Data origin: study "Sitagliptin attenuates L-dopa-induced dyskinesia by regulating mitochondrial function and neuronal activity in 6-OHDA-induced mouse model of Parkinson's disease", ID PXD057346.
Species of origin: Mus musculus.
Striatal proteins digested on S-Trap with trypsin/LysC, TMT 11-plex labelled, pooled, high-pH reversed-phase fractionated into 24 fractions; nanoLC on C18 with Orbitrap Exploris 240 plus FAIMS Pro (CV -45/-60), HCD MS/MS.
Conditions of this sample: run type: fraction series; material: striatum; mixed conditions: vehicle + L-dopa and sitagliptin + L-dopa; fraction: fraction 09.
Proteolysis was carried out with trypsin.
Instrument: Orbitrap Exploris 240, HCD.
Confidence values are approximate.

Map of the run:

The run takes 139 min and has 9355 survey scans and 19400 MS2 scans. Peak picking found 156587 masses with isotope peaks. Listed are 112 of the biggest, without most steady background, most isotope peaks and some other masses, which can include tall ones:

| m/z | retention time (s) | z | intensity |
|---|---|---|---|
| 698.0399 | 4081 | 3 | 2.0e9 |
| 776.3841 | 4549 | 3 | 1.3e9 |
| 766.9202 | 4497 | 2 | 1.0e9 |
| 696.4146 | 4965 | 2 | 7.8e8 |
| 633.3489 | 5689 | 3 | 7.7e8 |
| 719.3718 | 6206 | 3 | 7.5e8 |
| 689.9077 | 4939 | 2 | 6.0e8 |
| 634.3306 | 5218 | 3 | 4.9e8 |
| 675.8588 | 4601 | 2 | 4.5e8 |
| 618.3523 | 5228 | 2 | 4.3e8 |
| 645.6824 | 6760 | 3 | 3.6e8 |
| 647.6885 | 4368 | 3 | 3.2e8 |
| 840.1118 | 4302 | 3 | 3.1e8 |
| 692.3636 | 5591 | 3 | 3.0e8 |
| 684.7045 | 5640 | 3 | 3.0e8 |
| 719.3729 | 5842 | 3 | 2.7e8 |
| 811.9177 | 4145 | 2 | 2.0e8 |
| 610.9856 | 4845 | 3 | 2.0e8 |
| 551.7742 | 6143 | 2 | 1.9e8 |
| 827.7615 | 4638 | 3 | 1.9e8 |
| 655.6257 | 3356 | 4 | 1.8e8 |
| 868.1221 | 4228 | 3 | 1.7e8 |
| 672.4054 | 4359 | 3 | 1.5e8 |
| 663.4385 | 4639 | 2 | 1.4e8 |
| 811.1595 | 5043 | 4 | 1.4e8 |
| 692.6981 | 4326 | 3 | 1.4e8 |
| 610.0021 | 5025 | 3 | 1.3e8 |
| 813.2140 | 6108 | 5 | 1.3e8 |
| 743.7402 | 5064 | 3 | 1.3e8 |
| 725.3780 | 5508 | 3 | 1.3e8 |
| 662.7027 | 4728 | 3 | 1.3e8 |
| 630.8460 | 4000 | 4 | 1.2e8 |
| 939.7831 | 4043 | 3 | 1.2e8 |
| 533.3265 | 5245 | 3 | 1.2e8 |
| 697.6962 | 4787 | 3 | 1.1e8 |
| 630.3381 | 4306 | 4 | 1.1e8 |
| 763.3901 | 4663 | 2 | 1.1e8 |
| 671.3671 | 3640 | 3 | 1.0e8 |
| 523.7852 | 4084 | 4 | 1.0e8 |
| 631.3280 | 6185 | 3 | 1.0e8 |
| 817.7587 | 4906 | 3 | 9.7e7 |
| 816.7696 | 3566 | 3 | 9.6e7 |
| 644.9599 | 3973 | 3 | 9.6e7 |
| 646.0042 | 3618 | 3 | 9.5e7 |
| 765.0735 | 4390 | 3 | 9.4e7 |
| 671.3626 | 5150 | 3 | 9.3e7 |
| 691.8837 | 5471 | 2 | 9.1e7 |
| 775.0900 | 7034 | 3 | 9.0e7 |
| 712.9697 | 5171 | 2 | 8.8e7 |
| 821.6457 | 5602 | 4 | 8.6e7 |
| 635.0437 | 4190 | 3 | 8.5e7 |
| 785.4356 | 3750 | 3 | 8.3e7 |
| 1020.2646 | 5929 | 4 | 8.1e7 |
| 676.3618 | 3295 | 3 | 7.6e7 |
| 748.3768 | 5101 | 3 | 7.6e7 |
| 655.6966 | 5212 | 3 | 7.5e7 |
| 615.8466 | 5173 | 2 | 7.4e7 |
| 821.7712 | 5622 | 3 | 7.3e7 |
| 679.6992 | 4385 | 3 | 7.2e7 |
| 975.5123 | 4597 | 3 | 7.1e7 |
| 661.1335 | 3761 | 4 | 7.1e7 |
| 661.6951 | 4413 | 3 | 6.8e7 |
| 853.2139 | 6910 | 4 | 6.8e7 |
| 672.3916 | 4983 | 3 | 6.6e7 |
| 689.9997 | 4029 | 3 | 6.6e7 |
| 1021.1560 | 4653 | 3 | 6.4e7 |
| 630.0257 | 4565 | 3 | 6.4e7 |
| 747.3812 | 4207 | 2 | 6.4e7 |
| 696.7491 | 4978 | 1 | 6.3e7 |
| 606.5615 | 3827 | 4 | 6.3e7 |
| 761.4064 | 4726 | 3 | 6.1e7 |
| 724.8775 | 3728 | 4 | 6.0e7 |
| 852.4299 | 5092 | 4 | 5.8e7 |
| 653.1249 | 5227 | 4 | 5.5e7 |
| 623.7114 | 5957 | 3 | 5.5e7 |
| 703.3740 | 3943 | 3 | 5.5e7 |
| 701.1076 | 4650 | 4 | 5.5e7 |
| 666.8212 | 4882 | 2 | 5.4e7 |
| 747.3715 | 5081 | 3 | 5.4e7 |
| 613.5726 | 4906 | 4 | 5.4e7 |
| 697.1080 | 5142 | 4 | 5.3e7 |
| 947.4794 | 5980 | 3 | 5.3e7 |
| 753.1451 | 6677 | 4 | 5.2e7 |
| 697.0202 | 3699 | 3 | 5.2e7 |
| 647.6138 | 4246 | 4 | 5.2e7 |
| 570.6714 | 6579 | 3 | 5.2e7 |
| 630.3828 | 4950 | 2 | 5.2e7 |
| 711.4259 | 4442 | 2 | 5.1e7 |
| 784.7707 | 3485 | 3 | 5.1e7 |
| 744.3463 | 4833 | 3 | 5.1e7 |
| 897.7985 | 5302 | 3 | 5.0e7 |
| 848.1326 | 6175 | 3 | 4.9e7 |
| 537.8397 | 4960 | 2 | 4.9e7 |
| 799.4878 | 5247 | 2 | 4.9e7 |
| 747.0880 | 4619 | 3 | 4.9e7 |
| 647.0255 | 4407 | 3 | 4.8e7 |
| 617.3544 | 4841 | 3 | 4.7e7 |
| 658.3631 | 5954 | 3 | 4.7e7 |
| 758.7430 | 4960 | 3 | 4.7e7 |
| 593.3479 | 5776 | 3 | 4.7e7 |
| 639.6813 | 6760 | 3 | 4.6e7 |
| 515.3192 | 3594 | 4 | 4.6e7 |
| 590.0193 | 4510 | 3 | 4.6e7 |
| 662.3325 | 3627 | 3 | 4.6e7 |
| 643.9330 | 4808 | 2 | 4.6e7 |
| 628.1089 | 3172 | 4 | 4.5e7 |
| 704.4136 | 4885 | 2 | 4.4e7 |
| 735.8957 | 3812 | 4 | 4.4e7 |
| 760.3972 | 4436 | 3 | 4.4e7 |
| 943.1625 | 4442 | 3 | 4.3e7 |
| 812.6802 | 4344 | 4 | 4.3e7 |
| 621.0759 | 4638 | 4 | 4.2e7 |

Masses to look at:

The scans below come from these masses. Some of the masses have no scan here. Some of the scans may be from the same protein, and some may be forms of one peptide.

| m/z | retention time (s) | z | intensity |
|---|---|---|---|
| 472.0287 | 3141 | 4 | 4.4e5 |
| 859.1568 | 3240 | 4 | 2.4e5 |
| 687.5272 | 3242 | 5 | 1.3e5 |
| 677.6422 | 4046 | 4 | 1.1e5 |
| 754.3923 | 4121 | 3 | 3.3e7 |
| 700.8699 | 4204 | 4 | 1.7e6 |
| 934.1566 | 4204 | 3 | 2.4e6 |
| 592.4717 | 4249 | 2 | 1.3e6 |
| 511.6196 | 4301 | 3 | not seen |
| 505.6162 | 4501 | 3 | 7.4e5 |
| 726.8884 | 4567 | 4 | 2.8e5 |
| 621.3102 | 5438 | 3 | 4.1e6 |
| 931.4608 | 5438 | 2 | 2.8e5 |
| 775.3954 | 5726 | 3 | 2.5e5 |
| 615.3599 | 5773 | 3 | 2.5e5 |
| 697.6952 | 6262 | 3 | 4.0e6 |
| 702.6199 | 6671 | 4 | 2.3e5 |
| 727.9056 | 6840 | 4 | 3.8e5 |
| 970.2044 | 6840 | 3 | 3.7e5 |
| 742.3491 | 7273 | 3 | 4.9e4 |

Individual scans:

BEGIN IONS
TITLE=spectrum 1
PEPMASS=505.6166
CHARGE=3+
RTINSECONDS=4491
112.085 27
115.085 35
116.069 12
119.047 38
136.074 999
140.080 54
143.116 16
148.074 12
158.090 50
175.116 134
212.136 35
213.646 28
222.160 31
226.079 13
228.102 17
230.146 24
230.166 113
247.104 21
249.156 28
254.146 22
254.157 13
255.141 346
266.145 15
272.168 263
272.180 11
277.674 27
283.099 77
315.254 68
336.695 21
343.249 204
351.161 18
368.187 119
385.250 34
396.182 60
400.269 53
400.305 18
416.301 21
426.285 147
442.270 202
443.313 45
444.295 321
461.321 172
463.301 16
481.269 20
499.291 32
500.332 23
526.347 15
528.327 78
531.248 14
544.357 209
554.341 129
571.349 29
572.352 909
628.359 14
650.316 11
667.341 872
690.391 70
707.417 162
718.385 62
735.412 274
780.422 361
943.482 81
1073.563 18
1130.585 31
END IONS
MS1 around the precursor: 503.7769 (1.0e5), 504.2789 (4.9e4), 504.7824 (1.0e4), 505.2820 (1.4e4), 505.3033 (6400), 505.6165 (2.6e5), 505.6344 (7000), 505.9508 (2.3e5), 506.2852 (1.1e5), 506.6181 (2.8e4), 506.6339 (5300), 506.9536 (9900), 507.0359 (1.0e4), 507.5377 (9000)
What each peak is:
175.116  y1
272.168  y2
385.250  y3
442.270  y4
499.291  y5
667.341  y7
780.422  y8
943.482  y9
343.249  b1
444.295  b2
572.352  b3
735.412  b4
1073.563  b8
1130.585  b9
158.090  y1-NH3
254.157  y2-H2O
255.141  y2-NH3
650.316  y7-NH3
426.285  b2-H2O
554.341  b3-H2O
718.385  b4-NH3
315.254  a1
416.301  a2
544.357  a3
707.417  a4
226.079  int. D[Dehydrated]AG
283.099  int. D[Dehydrated]AGG
112.085  imm R-NH3
136.074  imm Y
230.166  whole tag
Proposed sequence: [TMT6plex]-ITQYLD[Dehydrated]AGGIPR
Match confidence: highly likely
Protein: Calcium/calmodulin-dependent protein kinase type II subunit alpha (Camk2a, P11798)

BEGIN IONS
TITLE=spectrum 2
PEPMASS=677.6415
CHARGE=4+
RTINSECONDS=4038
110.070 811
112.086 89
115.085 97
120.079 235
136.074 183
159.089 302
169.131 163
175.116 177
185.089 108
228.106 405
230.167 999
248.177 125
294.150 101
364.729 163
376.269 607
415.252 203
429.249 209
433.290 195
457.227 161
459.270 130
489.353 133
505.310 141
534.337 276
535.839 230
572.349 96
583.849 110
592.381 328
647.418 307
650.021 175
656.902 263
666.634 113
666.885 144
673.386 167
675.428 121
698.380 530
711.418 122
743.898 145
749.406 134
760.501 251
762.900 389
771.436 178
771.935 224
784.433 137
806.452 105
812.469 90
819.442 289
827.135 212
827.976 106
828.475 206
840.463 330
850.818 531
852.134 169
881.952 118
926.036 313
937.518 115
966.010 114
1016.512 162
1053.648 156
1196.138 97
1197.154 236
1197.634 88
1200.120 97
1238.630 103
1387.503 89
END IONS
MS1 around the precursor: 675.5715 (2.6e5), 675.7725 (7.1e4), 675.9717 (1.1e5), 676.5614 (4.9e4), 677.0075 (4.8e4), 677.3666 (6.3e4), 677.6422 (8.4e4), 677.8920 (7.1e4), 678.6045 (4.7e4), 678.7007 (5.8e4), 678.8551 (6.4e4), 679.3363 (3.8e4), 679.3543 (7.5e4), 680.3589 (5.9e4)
What each peak is:
376.269  y1
433.290  y2
534.337  y3
647.418  y4
760.501  y5
535.839  y8^2+
592.381  y9^2+
656.902  y10^2+
771.436  y12^2+
827.976  y13^2+
926.036  y15^2+
459.270  b2
572.349  b3
364.729  b4^2+
429.249  b5^2+
583.849  b8^2+
698.380  b10^2+
762.900  b11^2+
819.442  b12^2+
650.021  b15^3+
1053.648  y8-NH3
711.418  b4-NH3
840.463  b5-NH3
937.518  b6-NH3
966.010  b15-NH3^2+
673.386  prec-NH3^4+
112.086  imm R-NH3
230.167  whole tag
771.935  y12^2+ 13C
828.475  y13^2+ 13C
Proposed sequence: [TMT6plex]-TQLREPVLNDELPGRIITGK[TMT6plex]
Match confidence: almost certain
Protein: Flavin-containing monooxygenase 1 (Fmo1, P50285)

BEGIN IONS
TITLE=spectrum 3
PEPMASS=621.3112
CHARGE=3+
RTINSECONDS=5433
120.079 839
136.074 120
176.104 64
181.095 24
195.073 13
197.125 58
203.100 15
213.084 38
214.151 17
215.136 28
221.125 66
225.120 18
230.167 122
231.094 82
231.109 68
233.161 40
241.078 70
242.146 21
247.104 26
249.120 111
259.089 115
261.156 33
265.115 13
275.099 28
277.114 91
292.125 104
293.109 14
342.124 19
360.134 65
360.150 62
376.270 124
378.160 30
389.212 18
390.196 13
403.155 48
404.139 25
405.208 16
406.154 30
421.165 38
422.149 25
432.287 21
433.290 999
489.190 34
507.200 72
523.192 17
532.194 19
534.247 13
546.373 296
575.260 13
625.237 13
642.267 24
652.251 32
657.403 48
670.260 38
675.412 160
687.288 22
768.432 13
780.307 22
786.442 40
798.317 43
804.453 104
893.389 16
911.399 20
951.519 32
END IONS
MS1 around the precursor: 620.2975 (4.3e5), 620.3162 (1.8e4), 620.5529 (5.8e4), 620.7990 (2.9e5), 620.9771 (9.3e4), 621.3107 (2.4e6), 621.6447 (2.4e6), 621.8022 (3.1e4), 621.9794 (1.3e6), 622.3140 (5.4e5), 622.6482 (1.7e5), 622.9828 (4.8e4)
What each peak is:
376.270  y1
433.290  y2
546.373  y3
675.412  y4
804.453  y5
951.519  y6
249.120  b2
378.160  b3
507.200  b4
670.260  b5
798.317  b6
911.399  b7
657.403  y4-H2O
786.442  y5-H2O
231.109  b2-H2O
360.150  b3-H2O
489.190  b4-H2O
652.251  b5-H2O
780.307  b6-H2O
893.389  b7-H2O
221.125  a2
642.267  a5
203.100  int. TE-CO
213.084  int. TE-H2O
214.151  int. QL-CO
231.094  int. TE
233.161  int. LF-CO
241.078  int. EE-H2O
242.146  int. QL
259.089  int. EE
261.156  int. LF
265.115  int. EY-CO
275.099  int. EY-H2O
277.114  int. FE
292.125  int. YQ
293.109  int. EY
342.124  int. TEE-H2O
360.134  int. TEE
389.212  int. QLF
390.196  int. LFE
403.155  int. EYQ-H2O
404.139  int. EEY-H2O
405.208  int. YQL
406.154  int. FEE
421.165  int. EYQ
422.149  int. EEY
523.192  int. TEEY
534.247  int. EYQL
120.079  imm F
136.074  imm Y
230.167  whole tag
Proposed sequence: FTEEYQLFEELGK[TMT6plex]
Match confidence: almost certain
Protein: Calcium/calmodulin-dependent protein kinase type II subunit alpha (Camk2a, P11798)

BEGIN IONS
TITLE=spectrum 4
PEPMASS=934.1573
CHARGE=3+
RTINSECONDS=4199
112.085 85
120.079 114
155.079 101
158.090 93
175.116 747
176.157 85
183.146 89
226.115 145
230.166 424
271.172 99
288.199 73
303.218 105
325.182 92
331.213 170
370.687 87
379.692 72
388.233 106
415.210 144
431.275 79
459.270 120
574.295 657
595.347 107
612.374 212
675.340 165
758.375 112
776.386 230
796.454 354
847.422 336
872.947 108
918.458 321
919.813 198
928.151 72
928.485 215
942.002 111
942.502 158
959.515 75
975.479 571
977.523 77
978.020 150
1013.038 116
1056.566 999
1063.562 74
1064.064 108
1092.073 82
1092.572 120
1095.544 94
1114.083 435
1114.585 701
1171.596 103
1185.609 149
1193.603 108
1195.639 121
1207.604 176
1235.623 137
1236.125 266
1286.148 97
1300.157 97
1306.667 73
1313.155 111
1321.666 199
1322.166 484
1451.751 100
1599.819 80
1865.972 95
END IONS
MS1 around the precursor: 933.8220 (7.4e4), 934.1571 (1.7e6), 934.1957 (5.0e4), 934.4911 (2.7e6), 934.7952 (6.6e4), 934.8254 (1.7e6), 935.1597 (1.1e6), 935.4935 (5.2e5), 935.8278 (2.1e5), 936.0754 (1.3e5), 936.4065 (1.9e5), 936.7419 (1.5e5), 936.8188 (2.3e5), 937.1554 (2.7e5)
What each peak is:
175.116  y1
288.199  y2
612.374  y6
796.454  y8
959.515  y9
1056.566  y10
942.002  y17^2+
977.523  y18^2+
1013.038  y19^2+
1063.562  y20^2+
1114.083  y21^2+
1171.596  y22^2+
1235.623  y24^2+
331.213  b1
388.233  b2
459.270  b3
574.295  b4
675.340  b5
776.386  b6
847.422  b7
918.458  b8
975.479  b9
1185.609  b11
872.947  b15^2+
1207.604  b22^2+
158.090  y1-NH3
271.172  y2-NH3
595.347  y6-NH3
1195.639  y11-NH3
1451.751  y13-NH3
1865.972  y17-NH3
758.375  b6-H2O
303.218  a1
431.275  a3
928.151  prec-H2O^3+
928.485  prec-NH3^3+
155.079  int. GP
226.115  int. AGP
325.182  int. PGAV
112.085  imm R-NH3
120.079  imm F
230.166  whole tag
942.502  y17^2+ 13C
978.020  y18^2+ 13C
1064.064  y20^2+ 13C
1114.585  y21^2+ 13C
1236.125  y24^2+ 13C
Proposed sequence: [TMT6plex]-TGADTTAAGPLFQQRPYPSPGAVLR
Match confidence: almost certain
Protein: Polyglutamine-binding protein 1 (Pqbp1, Q91VJ5)

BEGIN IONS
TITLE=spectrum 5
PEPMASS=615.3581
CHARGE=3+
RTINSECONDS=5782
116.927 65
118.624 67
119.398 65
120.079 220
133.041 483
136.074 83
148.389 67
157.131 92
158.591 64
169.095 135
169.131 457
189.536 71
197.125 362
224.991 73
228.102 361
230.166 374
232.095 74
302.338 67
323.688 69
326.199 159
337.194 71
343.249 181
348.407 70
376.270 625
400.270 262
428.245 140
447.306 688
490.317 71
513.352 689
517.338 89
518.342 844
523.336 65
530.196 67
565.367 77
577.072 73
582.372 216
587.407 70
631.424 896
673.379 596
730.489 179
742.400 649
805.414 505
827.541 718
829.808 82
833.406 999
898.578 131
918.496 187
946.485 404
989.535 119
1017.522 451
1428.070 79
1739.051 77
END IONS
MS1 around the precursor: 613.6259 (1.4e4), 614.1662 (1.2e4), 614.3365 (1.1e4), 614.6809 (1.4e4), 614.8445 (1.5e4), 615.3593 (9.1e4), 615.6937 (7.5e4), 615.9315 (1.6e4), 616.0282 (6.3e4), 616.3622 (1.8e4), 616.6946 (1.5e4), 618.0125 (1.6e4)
What each peak is:
376.270  y1
447.306  y2
518.342  y3
631.424  y4
730.489  y5
827.541  y6
898.578  y7
343.249  b1
400.270  b2
513.352  b3
673.379  b4
833.406  b5
946.485  b6
1017.522  b7
805.414  a5
918.496  a6
989.535  a7
169.095  int. AP
169.131  int. PV-CO
197.125  int. PV
133.041  imm C(cam)
230.166  whole tag
Proposed sequence: [TMT6plex]-IGLC[Carbamidomethyl]C[Carbamidomethyl]IAPVLAAK[TMT6plex]
Match confidence: almost certain
Protein: Glutamine amidotransferase-like class 1 domain-containing protein 3, mitochondrial (Gatd3, Q9D172)

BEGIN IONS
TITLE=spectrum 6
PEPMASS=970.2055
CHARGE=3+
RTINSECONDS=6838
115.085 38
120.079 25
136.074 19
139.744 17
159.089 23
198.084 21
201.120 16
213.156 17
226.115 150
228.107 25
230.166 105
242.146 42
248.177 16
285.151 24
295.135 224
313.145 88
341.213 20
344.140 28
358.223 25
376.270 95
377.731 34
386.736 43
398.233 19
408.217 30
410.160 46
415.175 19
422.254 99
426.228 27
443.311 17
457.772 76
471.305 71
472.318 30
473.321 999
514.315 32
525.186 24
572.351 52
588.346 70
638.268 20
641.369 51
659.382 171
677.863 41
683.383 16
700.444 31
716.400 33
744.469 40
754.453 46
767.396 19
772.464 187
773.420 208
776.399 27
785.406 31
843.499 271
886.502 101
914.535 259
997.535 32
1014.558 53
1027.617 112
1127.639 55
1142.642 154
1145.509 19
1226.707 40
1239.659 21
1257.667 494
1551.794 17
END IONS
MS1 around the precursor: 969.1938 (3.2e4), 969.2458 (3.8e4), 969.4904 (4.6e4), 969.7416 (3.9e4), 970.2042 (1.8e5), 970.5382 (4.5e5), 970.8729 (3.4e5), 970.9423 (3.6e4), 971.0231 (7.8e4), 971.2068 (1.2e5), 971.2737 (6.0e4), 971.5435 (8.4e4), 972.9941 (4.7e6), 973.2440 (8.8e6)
What each peak is:
376.270  y1
473.321  y2
588.346  y3
716.400  y4
773.420  y5
886.502  y6
1014.558  y7
1127.639  y8
1226.707  y9
358.223  b2
471.305  b3
572.351  b4
659.382  b5
772.464  b6
843.499  b7
914.535  b8
1027.617  b9
1142.642  b10
1257.667  b11
997.535  y7-NH3
641.369  b5-H2O
754.453  b6-H2O
1239.659  b11-H2O
1551.794  b14-H2O
443.311  a3
744.469  a6
201.120  int. SI
213.156  int. IV
226.115  int. PQ
242.146  int. LQ
295.135  int. PQS-H2O
313.145  int. PQS
341.213  int. VLQ
344.140  int. LDD
415.175  int. ALDD
426.228  int. PQSI
230.166  whole tag
Proposed sequence: [TMT6plex]-GAITSIAALDDPQSIVLQLGQDPK[TMT6plex]
Match confidence: almost certain
Protein: Endoglin (Eng, Q63961)

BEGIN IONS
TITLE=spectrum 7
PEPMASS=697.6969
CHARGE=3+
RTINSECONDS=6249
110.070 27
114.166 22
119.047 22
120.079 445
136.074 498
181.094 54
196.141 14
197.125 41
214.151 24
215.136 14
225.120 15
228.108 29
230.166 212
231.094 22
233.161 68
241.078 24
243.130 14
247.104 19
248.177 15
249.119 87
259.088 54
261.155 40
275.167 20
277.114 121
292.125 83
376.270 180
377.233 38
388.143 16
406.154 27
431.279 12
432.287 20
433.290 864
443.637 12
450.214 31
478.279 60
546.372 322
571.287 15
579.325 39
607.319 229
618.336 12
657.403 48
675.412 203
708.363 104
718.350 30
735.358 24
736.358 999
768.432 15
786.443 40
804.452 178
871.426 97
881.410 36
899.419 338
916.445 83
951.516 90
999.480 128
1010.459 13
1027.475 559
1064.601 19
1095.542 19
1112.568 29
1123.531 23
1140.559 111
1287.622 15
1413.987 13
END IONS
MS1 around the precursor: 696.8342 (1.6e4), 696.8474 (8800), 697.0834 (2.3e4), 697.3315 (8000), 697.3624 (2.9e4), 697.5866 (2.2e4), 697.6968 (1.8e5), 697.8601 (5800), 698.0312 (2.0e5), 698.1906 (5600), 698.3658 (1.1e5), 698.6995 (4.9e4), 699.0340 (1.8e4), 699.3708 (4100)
Compared with scan 3, this peptide measures about 229.16 Da heavier. Shared peaks include that scan's y1, y2, y3, y4, y5 and y6. Shifted by that mass: scan 3's b2 to 478.279, b3 to 607.319, b4 to 736.358, b5 to 899.419, b6 to 1027.475.
What each peak is:
376.270  y1
433.290  y2
546.372  y3
675.412  y4
804.452  y5
951.516  y6
1064.601  y7
377.233  b1
478.279  b2
607.319  b3
736.358  b4
899.419  b5
1027.475  b6
1140.559  b7
1287.622  b8
657.403  y4-H2O
786.443  y5-H2O
718.350  b4-H2O
881.410  b5-H2O
1010.459  b6-NH3
1123.531  b7-NH3
579.325  a3
708.363  a4
871.426  a5
999.480  a6
1112.568  a7
215.136  int. EL-CO
225.120  int. EL-H2O
231.094  int. TE
233.161  int. LF-CO
241.078  int. EE-H2O
243.130  int. EL
249.119  int. FE-CO
259.088  int. EE
261.155  int. LF
277.114  int. FE
292.125  int. YQ
388.143  int. FEE-H2O
406.154  int. FEE
120.079  imm F
136.074  imm Y
230.166  whole tag
Proposed sequence: [TMT6plex]-FTEEYQLFEELGK[TMT6plex]
Match confidence: almost certain
Protein: Calcium/calmodulin-dependent protein kinase type II subunit alpha (Camk2a, P11798)

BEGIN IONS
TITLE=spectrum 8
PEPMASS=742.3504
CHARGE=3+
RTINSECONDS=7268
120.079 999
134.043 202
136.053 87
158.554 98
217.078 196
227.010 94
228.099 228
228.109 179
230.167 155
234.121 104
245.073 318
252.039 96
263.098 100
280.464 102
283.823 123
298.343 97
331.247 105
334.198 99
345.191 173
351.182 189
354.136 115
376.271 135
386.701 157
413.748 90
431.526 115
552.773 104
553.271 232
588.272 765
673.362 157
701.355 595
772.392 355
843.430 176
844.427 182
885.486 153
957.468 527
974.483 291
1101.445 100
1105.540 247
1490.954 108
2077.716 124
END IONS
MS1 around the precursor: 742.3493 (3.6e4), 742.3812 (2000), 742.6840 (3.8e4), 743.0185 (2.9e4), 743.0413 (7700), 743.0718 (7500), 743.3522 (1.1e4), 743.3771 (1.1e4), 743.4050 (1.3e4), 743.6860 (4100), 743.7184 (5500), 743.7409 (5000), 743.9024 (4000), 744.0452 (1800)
What each peak is:
134.043  y1
345.191  b1
588.272  b3
701.355  b4
772.392  b5
843.430  b6
957.468  b7
245.073  y2-H2O
673.362  a4
263.098  int. FD
120.079  imm F
230.167  whole tag
844.427  b6 13C
Proposed sequence: [TMT6plex]-N[Deamidated]ENLAANFLLQQNFDED
Match confidence: highly likely
Protein: UV excision repair protein RAD23 homolog B (Rad23b, P54728)

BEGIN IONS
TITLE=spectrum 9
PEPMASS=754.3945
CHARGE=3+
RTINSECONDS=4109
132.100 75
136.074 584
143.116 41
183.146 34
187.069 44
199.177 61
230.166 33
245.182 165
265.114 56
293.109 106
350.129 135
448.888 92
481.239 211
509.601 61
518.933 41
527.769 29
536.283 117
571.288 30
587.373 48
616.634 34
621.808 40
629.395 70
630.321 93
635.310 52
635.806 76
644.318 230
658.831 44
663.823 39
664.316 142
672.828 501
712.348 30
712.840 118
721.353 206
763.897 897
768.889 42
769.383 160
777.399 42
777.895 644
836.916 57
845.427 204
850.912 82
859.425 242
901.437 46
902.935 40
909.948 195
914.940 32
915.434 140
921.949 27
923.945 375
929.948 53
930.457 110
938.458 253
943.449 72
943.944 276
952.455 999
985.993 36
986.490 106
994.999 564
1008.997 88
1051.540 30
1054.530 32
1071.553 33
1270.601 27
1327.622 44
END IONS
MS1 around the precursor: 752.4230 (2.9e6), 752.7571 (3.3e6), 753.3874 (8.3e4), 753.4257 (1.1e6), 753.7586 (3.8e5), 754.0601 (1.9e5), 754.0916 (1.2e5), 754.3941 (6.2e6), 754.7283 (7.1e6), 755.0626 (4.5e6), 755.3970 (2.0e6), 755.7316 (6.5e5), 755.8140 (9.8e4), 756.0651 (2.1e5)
What each peak is:
132.100  y1
245.182  y2
629.395  b3
1071.553  b7
536.283  b7^2+
644.318  b9^2+
672.828  b10^2+
721.353  b11^2+
777.895  b12^2+
859.425  b13^2+
923.945  b14^2+
952.455  b15^2+
1008.997  b16^2+
1054.530  b7-NH3
527.769  b7-NH3^2+
571.288  b8-NH3^2+
1270.601  b9-NH3
635.310  b9-H2O^2+
635.806  b9-NH3^2+
1327.622  b10-NH3
663.823  b10-H2O^2+
664.316  b10-NH3^2+
712.348  b11-H2O^2+
712.840  b11-NH3^2+
768.889  b12-H2O^2+
769.383  b12-NH3^2+
850.912  b13-NH3^2+
914.940  b14-H2O^2+
915.434  b14-NH3^2+
943.449  b15-H2O^2+
943.944  b15-NH3^2+
187.069  int. EG
265.114  int. YE-CO
293.109  int. YE
350.129  int. YEG
136.074  imm Y
230.166  whole tag
Proposed sequence: [TMT6plex]-SRRESPESEGPIYEGLIL
Match confidence: almost certain
Protein: Vacuolar protein sorting-associated protein 35 (Vps35, Q9EQH3)

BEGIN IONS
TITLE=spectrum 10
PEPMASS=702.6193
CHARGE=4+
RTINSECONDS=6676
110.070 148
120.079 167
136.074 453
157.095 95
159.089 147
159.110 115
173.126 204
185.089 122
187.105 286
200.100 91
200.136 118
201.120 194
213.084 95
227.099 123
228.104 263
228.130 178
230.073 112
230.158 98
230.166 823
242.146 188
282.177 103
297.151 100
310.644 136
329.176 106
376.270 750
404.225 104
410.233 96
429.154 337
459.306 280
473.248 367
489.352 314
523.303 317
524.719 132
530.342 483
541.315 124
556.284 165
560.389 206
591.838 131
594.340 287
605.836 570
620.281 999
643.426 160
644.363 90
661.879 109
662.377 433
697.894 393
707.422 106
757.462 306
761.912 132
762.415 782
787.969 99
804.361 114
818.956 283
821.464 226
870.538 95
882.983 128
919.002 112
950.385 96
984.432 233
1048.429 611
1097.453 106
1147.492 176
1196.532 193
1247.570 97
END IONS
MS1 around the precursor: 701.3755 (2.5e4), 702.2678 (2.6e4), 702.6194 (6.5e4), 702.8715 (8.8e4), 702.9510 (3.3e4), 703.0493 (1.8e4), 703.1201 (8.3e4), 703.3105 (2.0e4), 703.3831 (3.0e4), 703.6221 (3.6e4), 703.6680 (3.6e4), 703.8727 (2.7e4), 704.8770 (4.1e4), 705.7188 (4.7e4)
What each peak is:
376.270  y1
523.303  y2
594.340  y3
707.422  y4
821.464  y5
473.248  b2
620.281  b3
804.361  b5
1048.429  b7
1147.492  b8
459.306  y2-CH4SO
530.342  y3-CH4SO
643.426  y4-CH4SO
757.462  y5-CH4SO
556.284  b3-CH4SO
984.432  b7-CH4SO
329.176  int. SLQ
429.154  int. PSED
230.166  whole tag
Proposed sequence: [TMT6plex]-QDM[Oxidation]PSEDVVSLQVSLINLAM[Oxidation]K[TMT6plex]
Match confidence: almost certain
Protein: Vacuolar protein sorting-associated protein 35 (Vps35, Q9EQH3)

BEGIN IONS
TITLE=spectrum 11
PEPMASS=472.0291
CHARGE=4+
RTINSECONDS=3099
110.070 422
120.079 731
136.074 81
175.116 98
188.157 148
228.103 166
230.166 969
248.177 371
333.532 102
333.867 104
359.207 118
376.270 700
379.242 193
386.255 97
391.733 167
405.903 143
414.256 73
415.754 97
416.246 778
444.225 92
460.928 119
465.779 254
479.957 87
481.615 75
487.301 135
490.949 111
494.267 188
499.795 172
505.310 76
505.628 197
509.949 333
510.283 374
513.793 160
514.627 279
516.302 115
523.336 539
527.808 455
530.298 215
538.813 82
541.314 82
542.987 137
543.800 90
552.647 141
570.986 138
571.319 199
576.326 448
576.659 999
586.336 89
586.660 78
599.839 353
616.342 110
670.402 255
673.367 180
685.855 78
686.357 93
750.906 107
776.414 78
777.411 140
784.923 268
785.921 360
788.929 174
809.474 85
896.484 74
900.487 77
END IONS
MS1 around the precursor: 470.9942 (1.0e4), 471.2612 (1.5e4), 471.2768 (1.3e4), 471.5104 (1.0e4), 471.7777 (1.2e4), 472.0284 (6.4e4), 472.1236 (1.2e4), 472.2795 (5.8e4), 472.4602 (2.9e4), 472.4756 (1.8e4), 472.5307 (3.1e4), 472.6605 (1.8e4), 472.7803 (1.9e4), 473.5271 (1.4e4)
What each peak is:
376.270  y1
523.336  y2
670.402  y3
527.808  y6^2+
359.207  b1
416.246  b3^2+
465.779  b4^2+
530.298  b5^2+
405.903  b6^3+
809.474  y4-NH3
599.839  b6-NH3^2+
673.367  b7-NH3^2+
120.079  imm F
230.166  whole tag
Proposed sequence: [TMT6plex]-EK[TMT6plex]DVERFFK[TMT6plex]
Match confidence: almost certain
Protein: Serine/arginine-rich splicing factor 5 (Srsf5, O35326)

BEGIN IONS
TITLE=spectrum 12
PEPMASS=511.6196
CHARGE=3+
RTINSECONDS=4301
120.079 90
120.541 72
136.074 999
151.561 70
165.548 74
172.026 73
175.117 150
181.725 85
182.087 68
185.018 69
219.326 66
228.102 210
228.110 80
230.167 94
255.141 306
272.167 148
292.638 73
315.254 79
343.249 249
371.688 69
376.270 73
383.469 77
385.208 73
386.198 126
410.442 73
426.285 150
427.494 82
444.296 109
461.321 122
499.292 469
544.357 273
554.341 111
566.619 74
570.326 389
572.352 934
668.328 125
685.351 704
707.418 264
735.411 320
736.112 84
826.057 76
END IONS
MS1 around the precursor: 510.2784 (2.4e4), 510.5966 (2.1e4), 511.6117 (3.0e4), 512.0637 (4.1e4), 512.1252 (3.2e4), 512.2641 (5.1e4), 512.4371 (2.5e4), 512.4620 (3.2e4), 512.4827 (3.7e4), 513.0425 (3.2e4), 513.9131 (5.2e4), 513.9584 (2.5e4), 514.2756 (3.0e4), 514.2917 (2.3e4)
Compared with scan 1, the neutral mass is about 18.01 Da heavier. The peaks in common include scan 1's b1, b2, b3, b4, y1, y2 and y5. Moved by the same mass: scan 1's y7 to 685.351.
What each peak is:
175.117  y1
272.167  y2
499.292  y5
570.326  y6
685.351  y7
343.249  b1
444.296  b2
572.352  b3
735.411  b4
255.141  y2-NH3
668.328  y7-NH3
426.285  b2-H2O
554.341  b3-H2O
315.254  a1
544.357  a3
707.418  a4
136.074  imm Y
230.167  whole tag
Proposed sequence: [TMT6plex]-ITQYLDAGGIPR
Match confidence: almost certain
Protein: Calcium/calmodulin-dependent protein kinase type II subunit alpha (Camk2a, P11798)

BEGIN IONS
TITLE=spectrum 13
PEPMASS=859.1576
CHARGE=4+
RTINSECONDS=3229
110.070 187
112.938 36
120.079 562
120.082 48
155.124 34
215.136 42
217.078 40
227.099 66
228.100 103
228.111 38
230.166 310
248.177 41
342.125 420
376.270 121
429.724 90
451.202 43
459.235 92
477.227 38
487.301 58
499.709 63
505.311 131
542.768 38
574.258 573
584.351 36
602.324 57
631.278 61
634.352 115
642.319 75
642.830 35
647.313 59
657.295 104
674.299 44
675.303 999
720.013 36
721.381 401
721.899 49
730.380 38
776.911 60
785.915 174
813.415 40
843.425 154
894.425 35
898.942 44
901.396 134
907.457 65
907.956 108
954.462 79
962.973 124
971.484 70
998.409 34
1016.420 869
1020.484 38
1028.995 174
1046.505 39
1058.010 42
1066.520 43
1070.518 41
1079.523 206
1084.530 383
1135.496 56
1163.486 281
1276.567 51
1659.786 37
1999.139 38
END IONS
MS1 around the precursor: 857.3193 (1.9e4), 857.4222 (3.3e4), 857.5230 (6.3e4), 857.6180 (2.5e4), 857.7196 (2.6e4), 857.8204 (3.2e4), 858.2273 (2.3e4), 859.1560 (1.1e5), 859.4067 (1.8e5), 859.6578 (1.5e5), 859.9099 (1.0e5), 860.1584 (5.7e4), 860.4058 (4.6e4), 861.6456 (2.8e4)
What each peak is:
376.270  y1
505.311  y2
634.352  y3
721.381  y4
429.724  y5^2+
1084.530  y7
542.768  y7^2+
785.915  y9^2+
843.425  y10^2+
907.457  y11^2+
971.484  y12^2+
1028.995  y13^2+
1079.523  y14^2+
720.013  y14^3+
459.235  b2
574.258  b3
675.303  b4
901.396  b6
1016.420  b7
1163.486  b8
1276.567  b9
487.301  y2-H2O
1066.520  y7-H2O
776.911  y9-H2O^2+
898.942  y11-NH3^2+
962.973  y12-NH3^2+
1020.484  y13-NH3^2+
1070.518  y14-H2O^2+
657.295  b4-H2O
998.409  b7-H2O
647.313  a4
1135.496  a8
215.136  int. LT
217.078  int. DT
227.099  int. PE
342.125  int. PED
477.227  int. DFLT
584.351  int. EK[TMT6plex]P
602.324  int. DEK[TMT6plex]
730.380  int. QDEK[TMT6plex]
110.070  imm H
120.079  imm F
230.166  whole tag
907.956  y11^2+ 13C
Proposed sequence: [TMT6plex]-NDDTPEDFLTDQQDEK[TMT6plex]PEHSEEK[TMT6plex]
Match confidence: almost certain
Protein: Surfeit locus protein 2 (Surf2, P09926)

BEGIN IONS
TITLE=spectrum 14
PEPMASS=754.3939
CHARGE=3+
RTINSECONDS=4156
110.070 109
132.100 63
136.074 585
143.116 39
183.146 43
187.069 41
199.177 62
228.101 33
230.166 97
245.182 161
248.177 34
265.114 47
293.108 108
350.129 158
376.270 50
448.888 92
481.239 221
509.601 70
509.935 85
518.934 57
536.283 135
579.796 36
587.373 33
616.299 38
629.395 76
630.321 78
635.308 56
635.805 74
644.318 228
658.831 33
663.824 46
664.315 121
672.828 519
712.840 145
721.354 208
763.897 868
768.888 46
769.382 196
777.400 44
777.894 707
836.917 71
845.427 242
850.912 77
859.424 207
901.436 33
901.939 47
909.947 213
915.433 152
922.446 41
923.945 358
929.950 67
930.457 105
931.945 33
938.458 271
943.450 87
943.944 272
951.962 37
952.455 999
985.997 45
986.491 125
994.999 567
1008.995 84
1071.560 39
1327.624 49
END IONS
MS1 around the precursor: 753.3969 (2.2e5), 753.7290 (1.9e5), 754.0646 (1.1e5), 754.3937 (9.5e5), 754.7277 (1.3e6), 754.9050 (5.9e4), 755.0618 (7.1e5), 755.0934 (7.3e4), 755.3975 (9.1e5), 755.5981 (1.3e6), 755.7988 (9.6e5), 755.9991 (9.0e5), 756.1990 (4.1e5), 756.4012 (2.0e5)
The same precursor as scan 9. The peaks in common include that scan's b11^2+, b12^2+, b13^2+, b14^2+, b15^2+, b16^2+, y1 and y2.
What each peak is:
132.100  y1
245.182  y2
629.395  b3
1071.560  b7
536.283  b7^2+
579.796  b8^2+
644.318  b9^2+
672.828  b10^2+
721.354  b11^2+
777.894  b12^2+
859.424  b13^2+
923.945  b14^2+
952.455  b15^2+
1008.995  b16^2+
635.308  b9-H2O^2+
635.805  b9-NH3^2+
1327.624  b10-NH3
663.824  b10-H2O^2+
664.315  b10-NH3^2+
712.840  b11-NH3^2+
768.888  b12-H2O^2+
769.382  b12-NH3^2+
850.912  b13-NH3^2+
915.433  b14-NH3^2+
943.450  b15-H2O^2+
943.944  b15-NH3^2+
187.069  int. EG
265.114  int. YE-CO
293.108  int. YE
350.129  int. YEG
136.074  imm Y
230.166  whole tag
Proposed sequence: [TMT6plex]-SRRESPESEGPIYEGLIL
Match confidence: almost certain
Protein: Vacuolar protein sorting-associated protein 35 (Vps35, Q9EQH3)

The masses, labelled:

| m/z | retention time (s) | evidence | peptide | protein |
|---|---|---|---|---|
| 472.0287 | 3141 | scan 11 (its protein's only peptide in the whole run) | [TMT6plex]-EK[TMT6plex]DVERFFK[TMT6plex] | Srsf5 (rests on one peptide) |
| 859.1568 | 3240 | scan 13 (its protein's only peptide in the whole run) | [TMT6plex]-NDDTPEDFLTDQQDEK[TMT6plex]PEHSEEK[TMT6plex] | Surf2 (rests on one peptide) |
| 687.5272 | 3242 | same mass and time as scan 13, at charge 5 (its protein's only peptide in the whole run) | [TMT6plex]-NDDTPEDFLTDQQDEK[TMT6plex]PEHSEEK[TMT6plex] | Surf2 (rests on one peptide) |
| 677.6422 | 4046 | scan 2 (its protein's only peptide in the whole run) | [TMT6plex]-TQLREPVLNDELPGRIITGK[TMT6plex] | Fmo1 (rests on one peptide) |
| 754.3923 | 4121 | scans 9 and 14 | [TMT6plex]-SRRESPESEGPIYEGLIL | Vps35 |
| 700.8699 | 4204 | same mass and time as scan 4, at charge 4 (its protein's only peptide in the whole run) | [TMT6plex]-TGADTTAAGPLFQQRPYPSPGAVLR | Pqbp1 (rests on one peptide) |
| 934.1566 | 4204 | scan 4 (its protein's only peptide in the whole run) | [TMT6plex]-TGADTTAAGPLFQQRPYPSPGAVLR | Pqbp1 (rests on one peptide) |
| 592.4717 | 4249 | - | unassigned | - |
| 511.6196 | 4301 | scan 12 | [TMT6plex]-ITQYLDAGGIPR | Camk2a |
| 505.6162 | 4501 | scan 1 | [TMT6plex]-ITQYLD[Dehydrated]AGGIPR | Camk2a |
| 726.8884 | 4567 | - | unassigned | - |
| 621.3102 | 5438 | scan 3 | FTEEYQLFEELGK[TMT6plex] | Camk2a |
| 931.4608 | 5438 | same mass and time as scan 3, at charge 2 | FTEEYQLFEELGK[TMT6plex] | Camk2a |
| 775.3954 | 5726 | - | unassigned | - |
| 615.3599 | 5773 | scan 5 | [TMT6plex]-IGLC[Carbamidomethyl]C[Carbamidomethyl]IAPVLAAK[TMT6plex] | Gatd3 |
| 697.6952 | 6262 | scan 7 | [TMT6plex]-FTEEYQLFEELGK[TMT6plex] | Camk2a |
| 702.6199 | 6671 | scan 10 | [TMT6plex]-QDM[Oxidation]PSEDVVSLQVSLINLAM[Oxidation]K[TMT6plex] | Vps35 |
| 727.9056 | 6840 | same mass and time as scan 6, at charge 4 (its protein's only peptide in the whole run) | [TMT6plex]-GAITSIAALDDPQSIVLQLGQDPK[TMT6plex] | Eng (rests on one peptide) |
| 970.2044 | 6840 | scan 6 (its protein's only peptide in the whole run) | [TMT6plex]-GAITSIAALDDPQSIVLQLGQDPK[TMT6plex] | Eng (rests on one peptide) |
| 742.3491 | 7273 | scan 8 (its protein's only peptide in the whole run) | [TMT6plex]-N[Deamidated]ENLAANFLLQQNFDED | Rad23b (rests on one peptide) |

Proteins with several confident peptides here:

- Scans 1, 3, 7 and 12: 2 peptides of Calcium/calmodulin-dependent protein kinase type II subunit alpha (Camk2a, P11798). These scans cover residues 9-21 and 434-445 of its 478 residues.
- Scans 9, 10 and 14: 2 peptides of Vacuolar protein sorting-associated protein 35 (Vps35, Q9EQH3). These scans cover residues 340-360 and 779-796 of its 796 residues.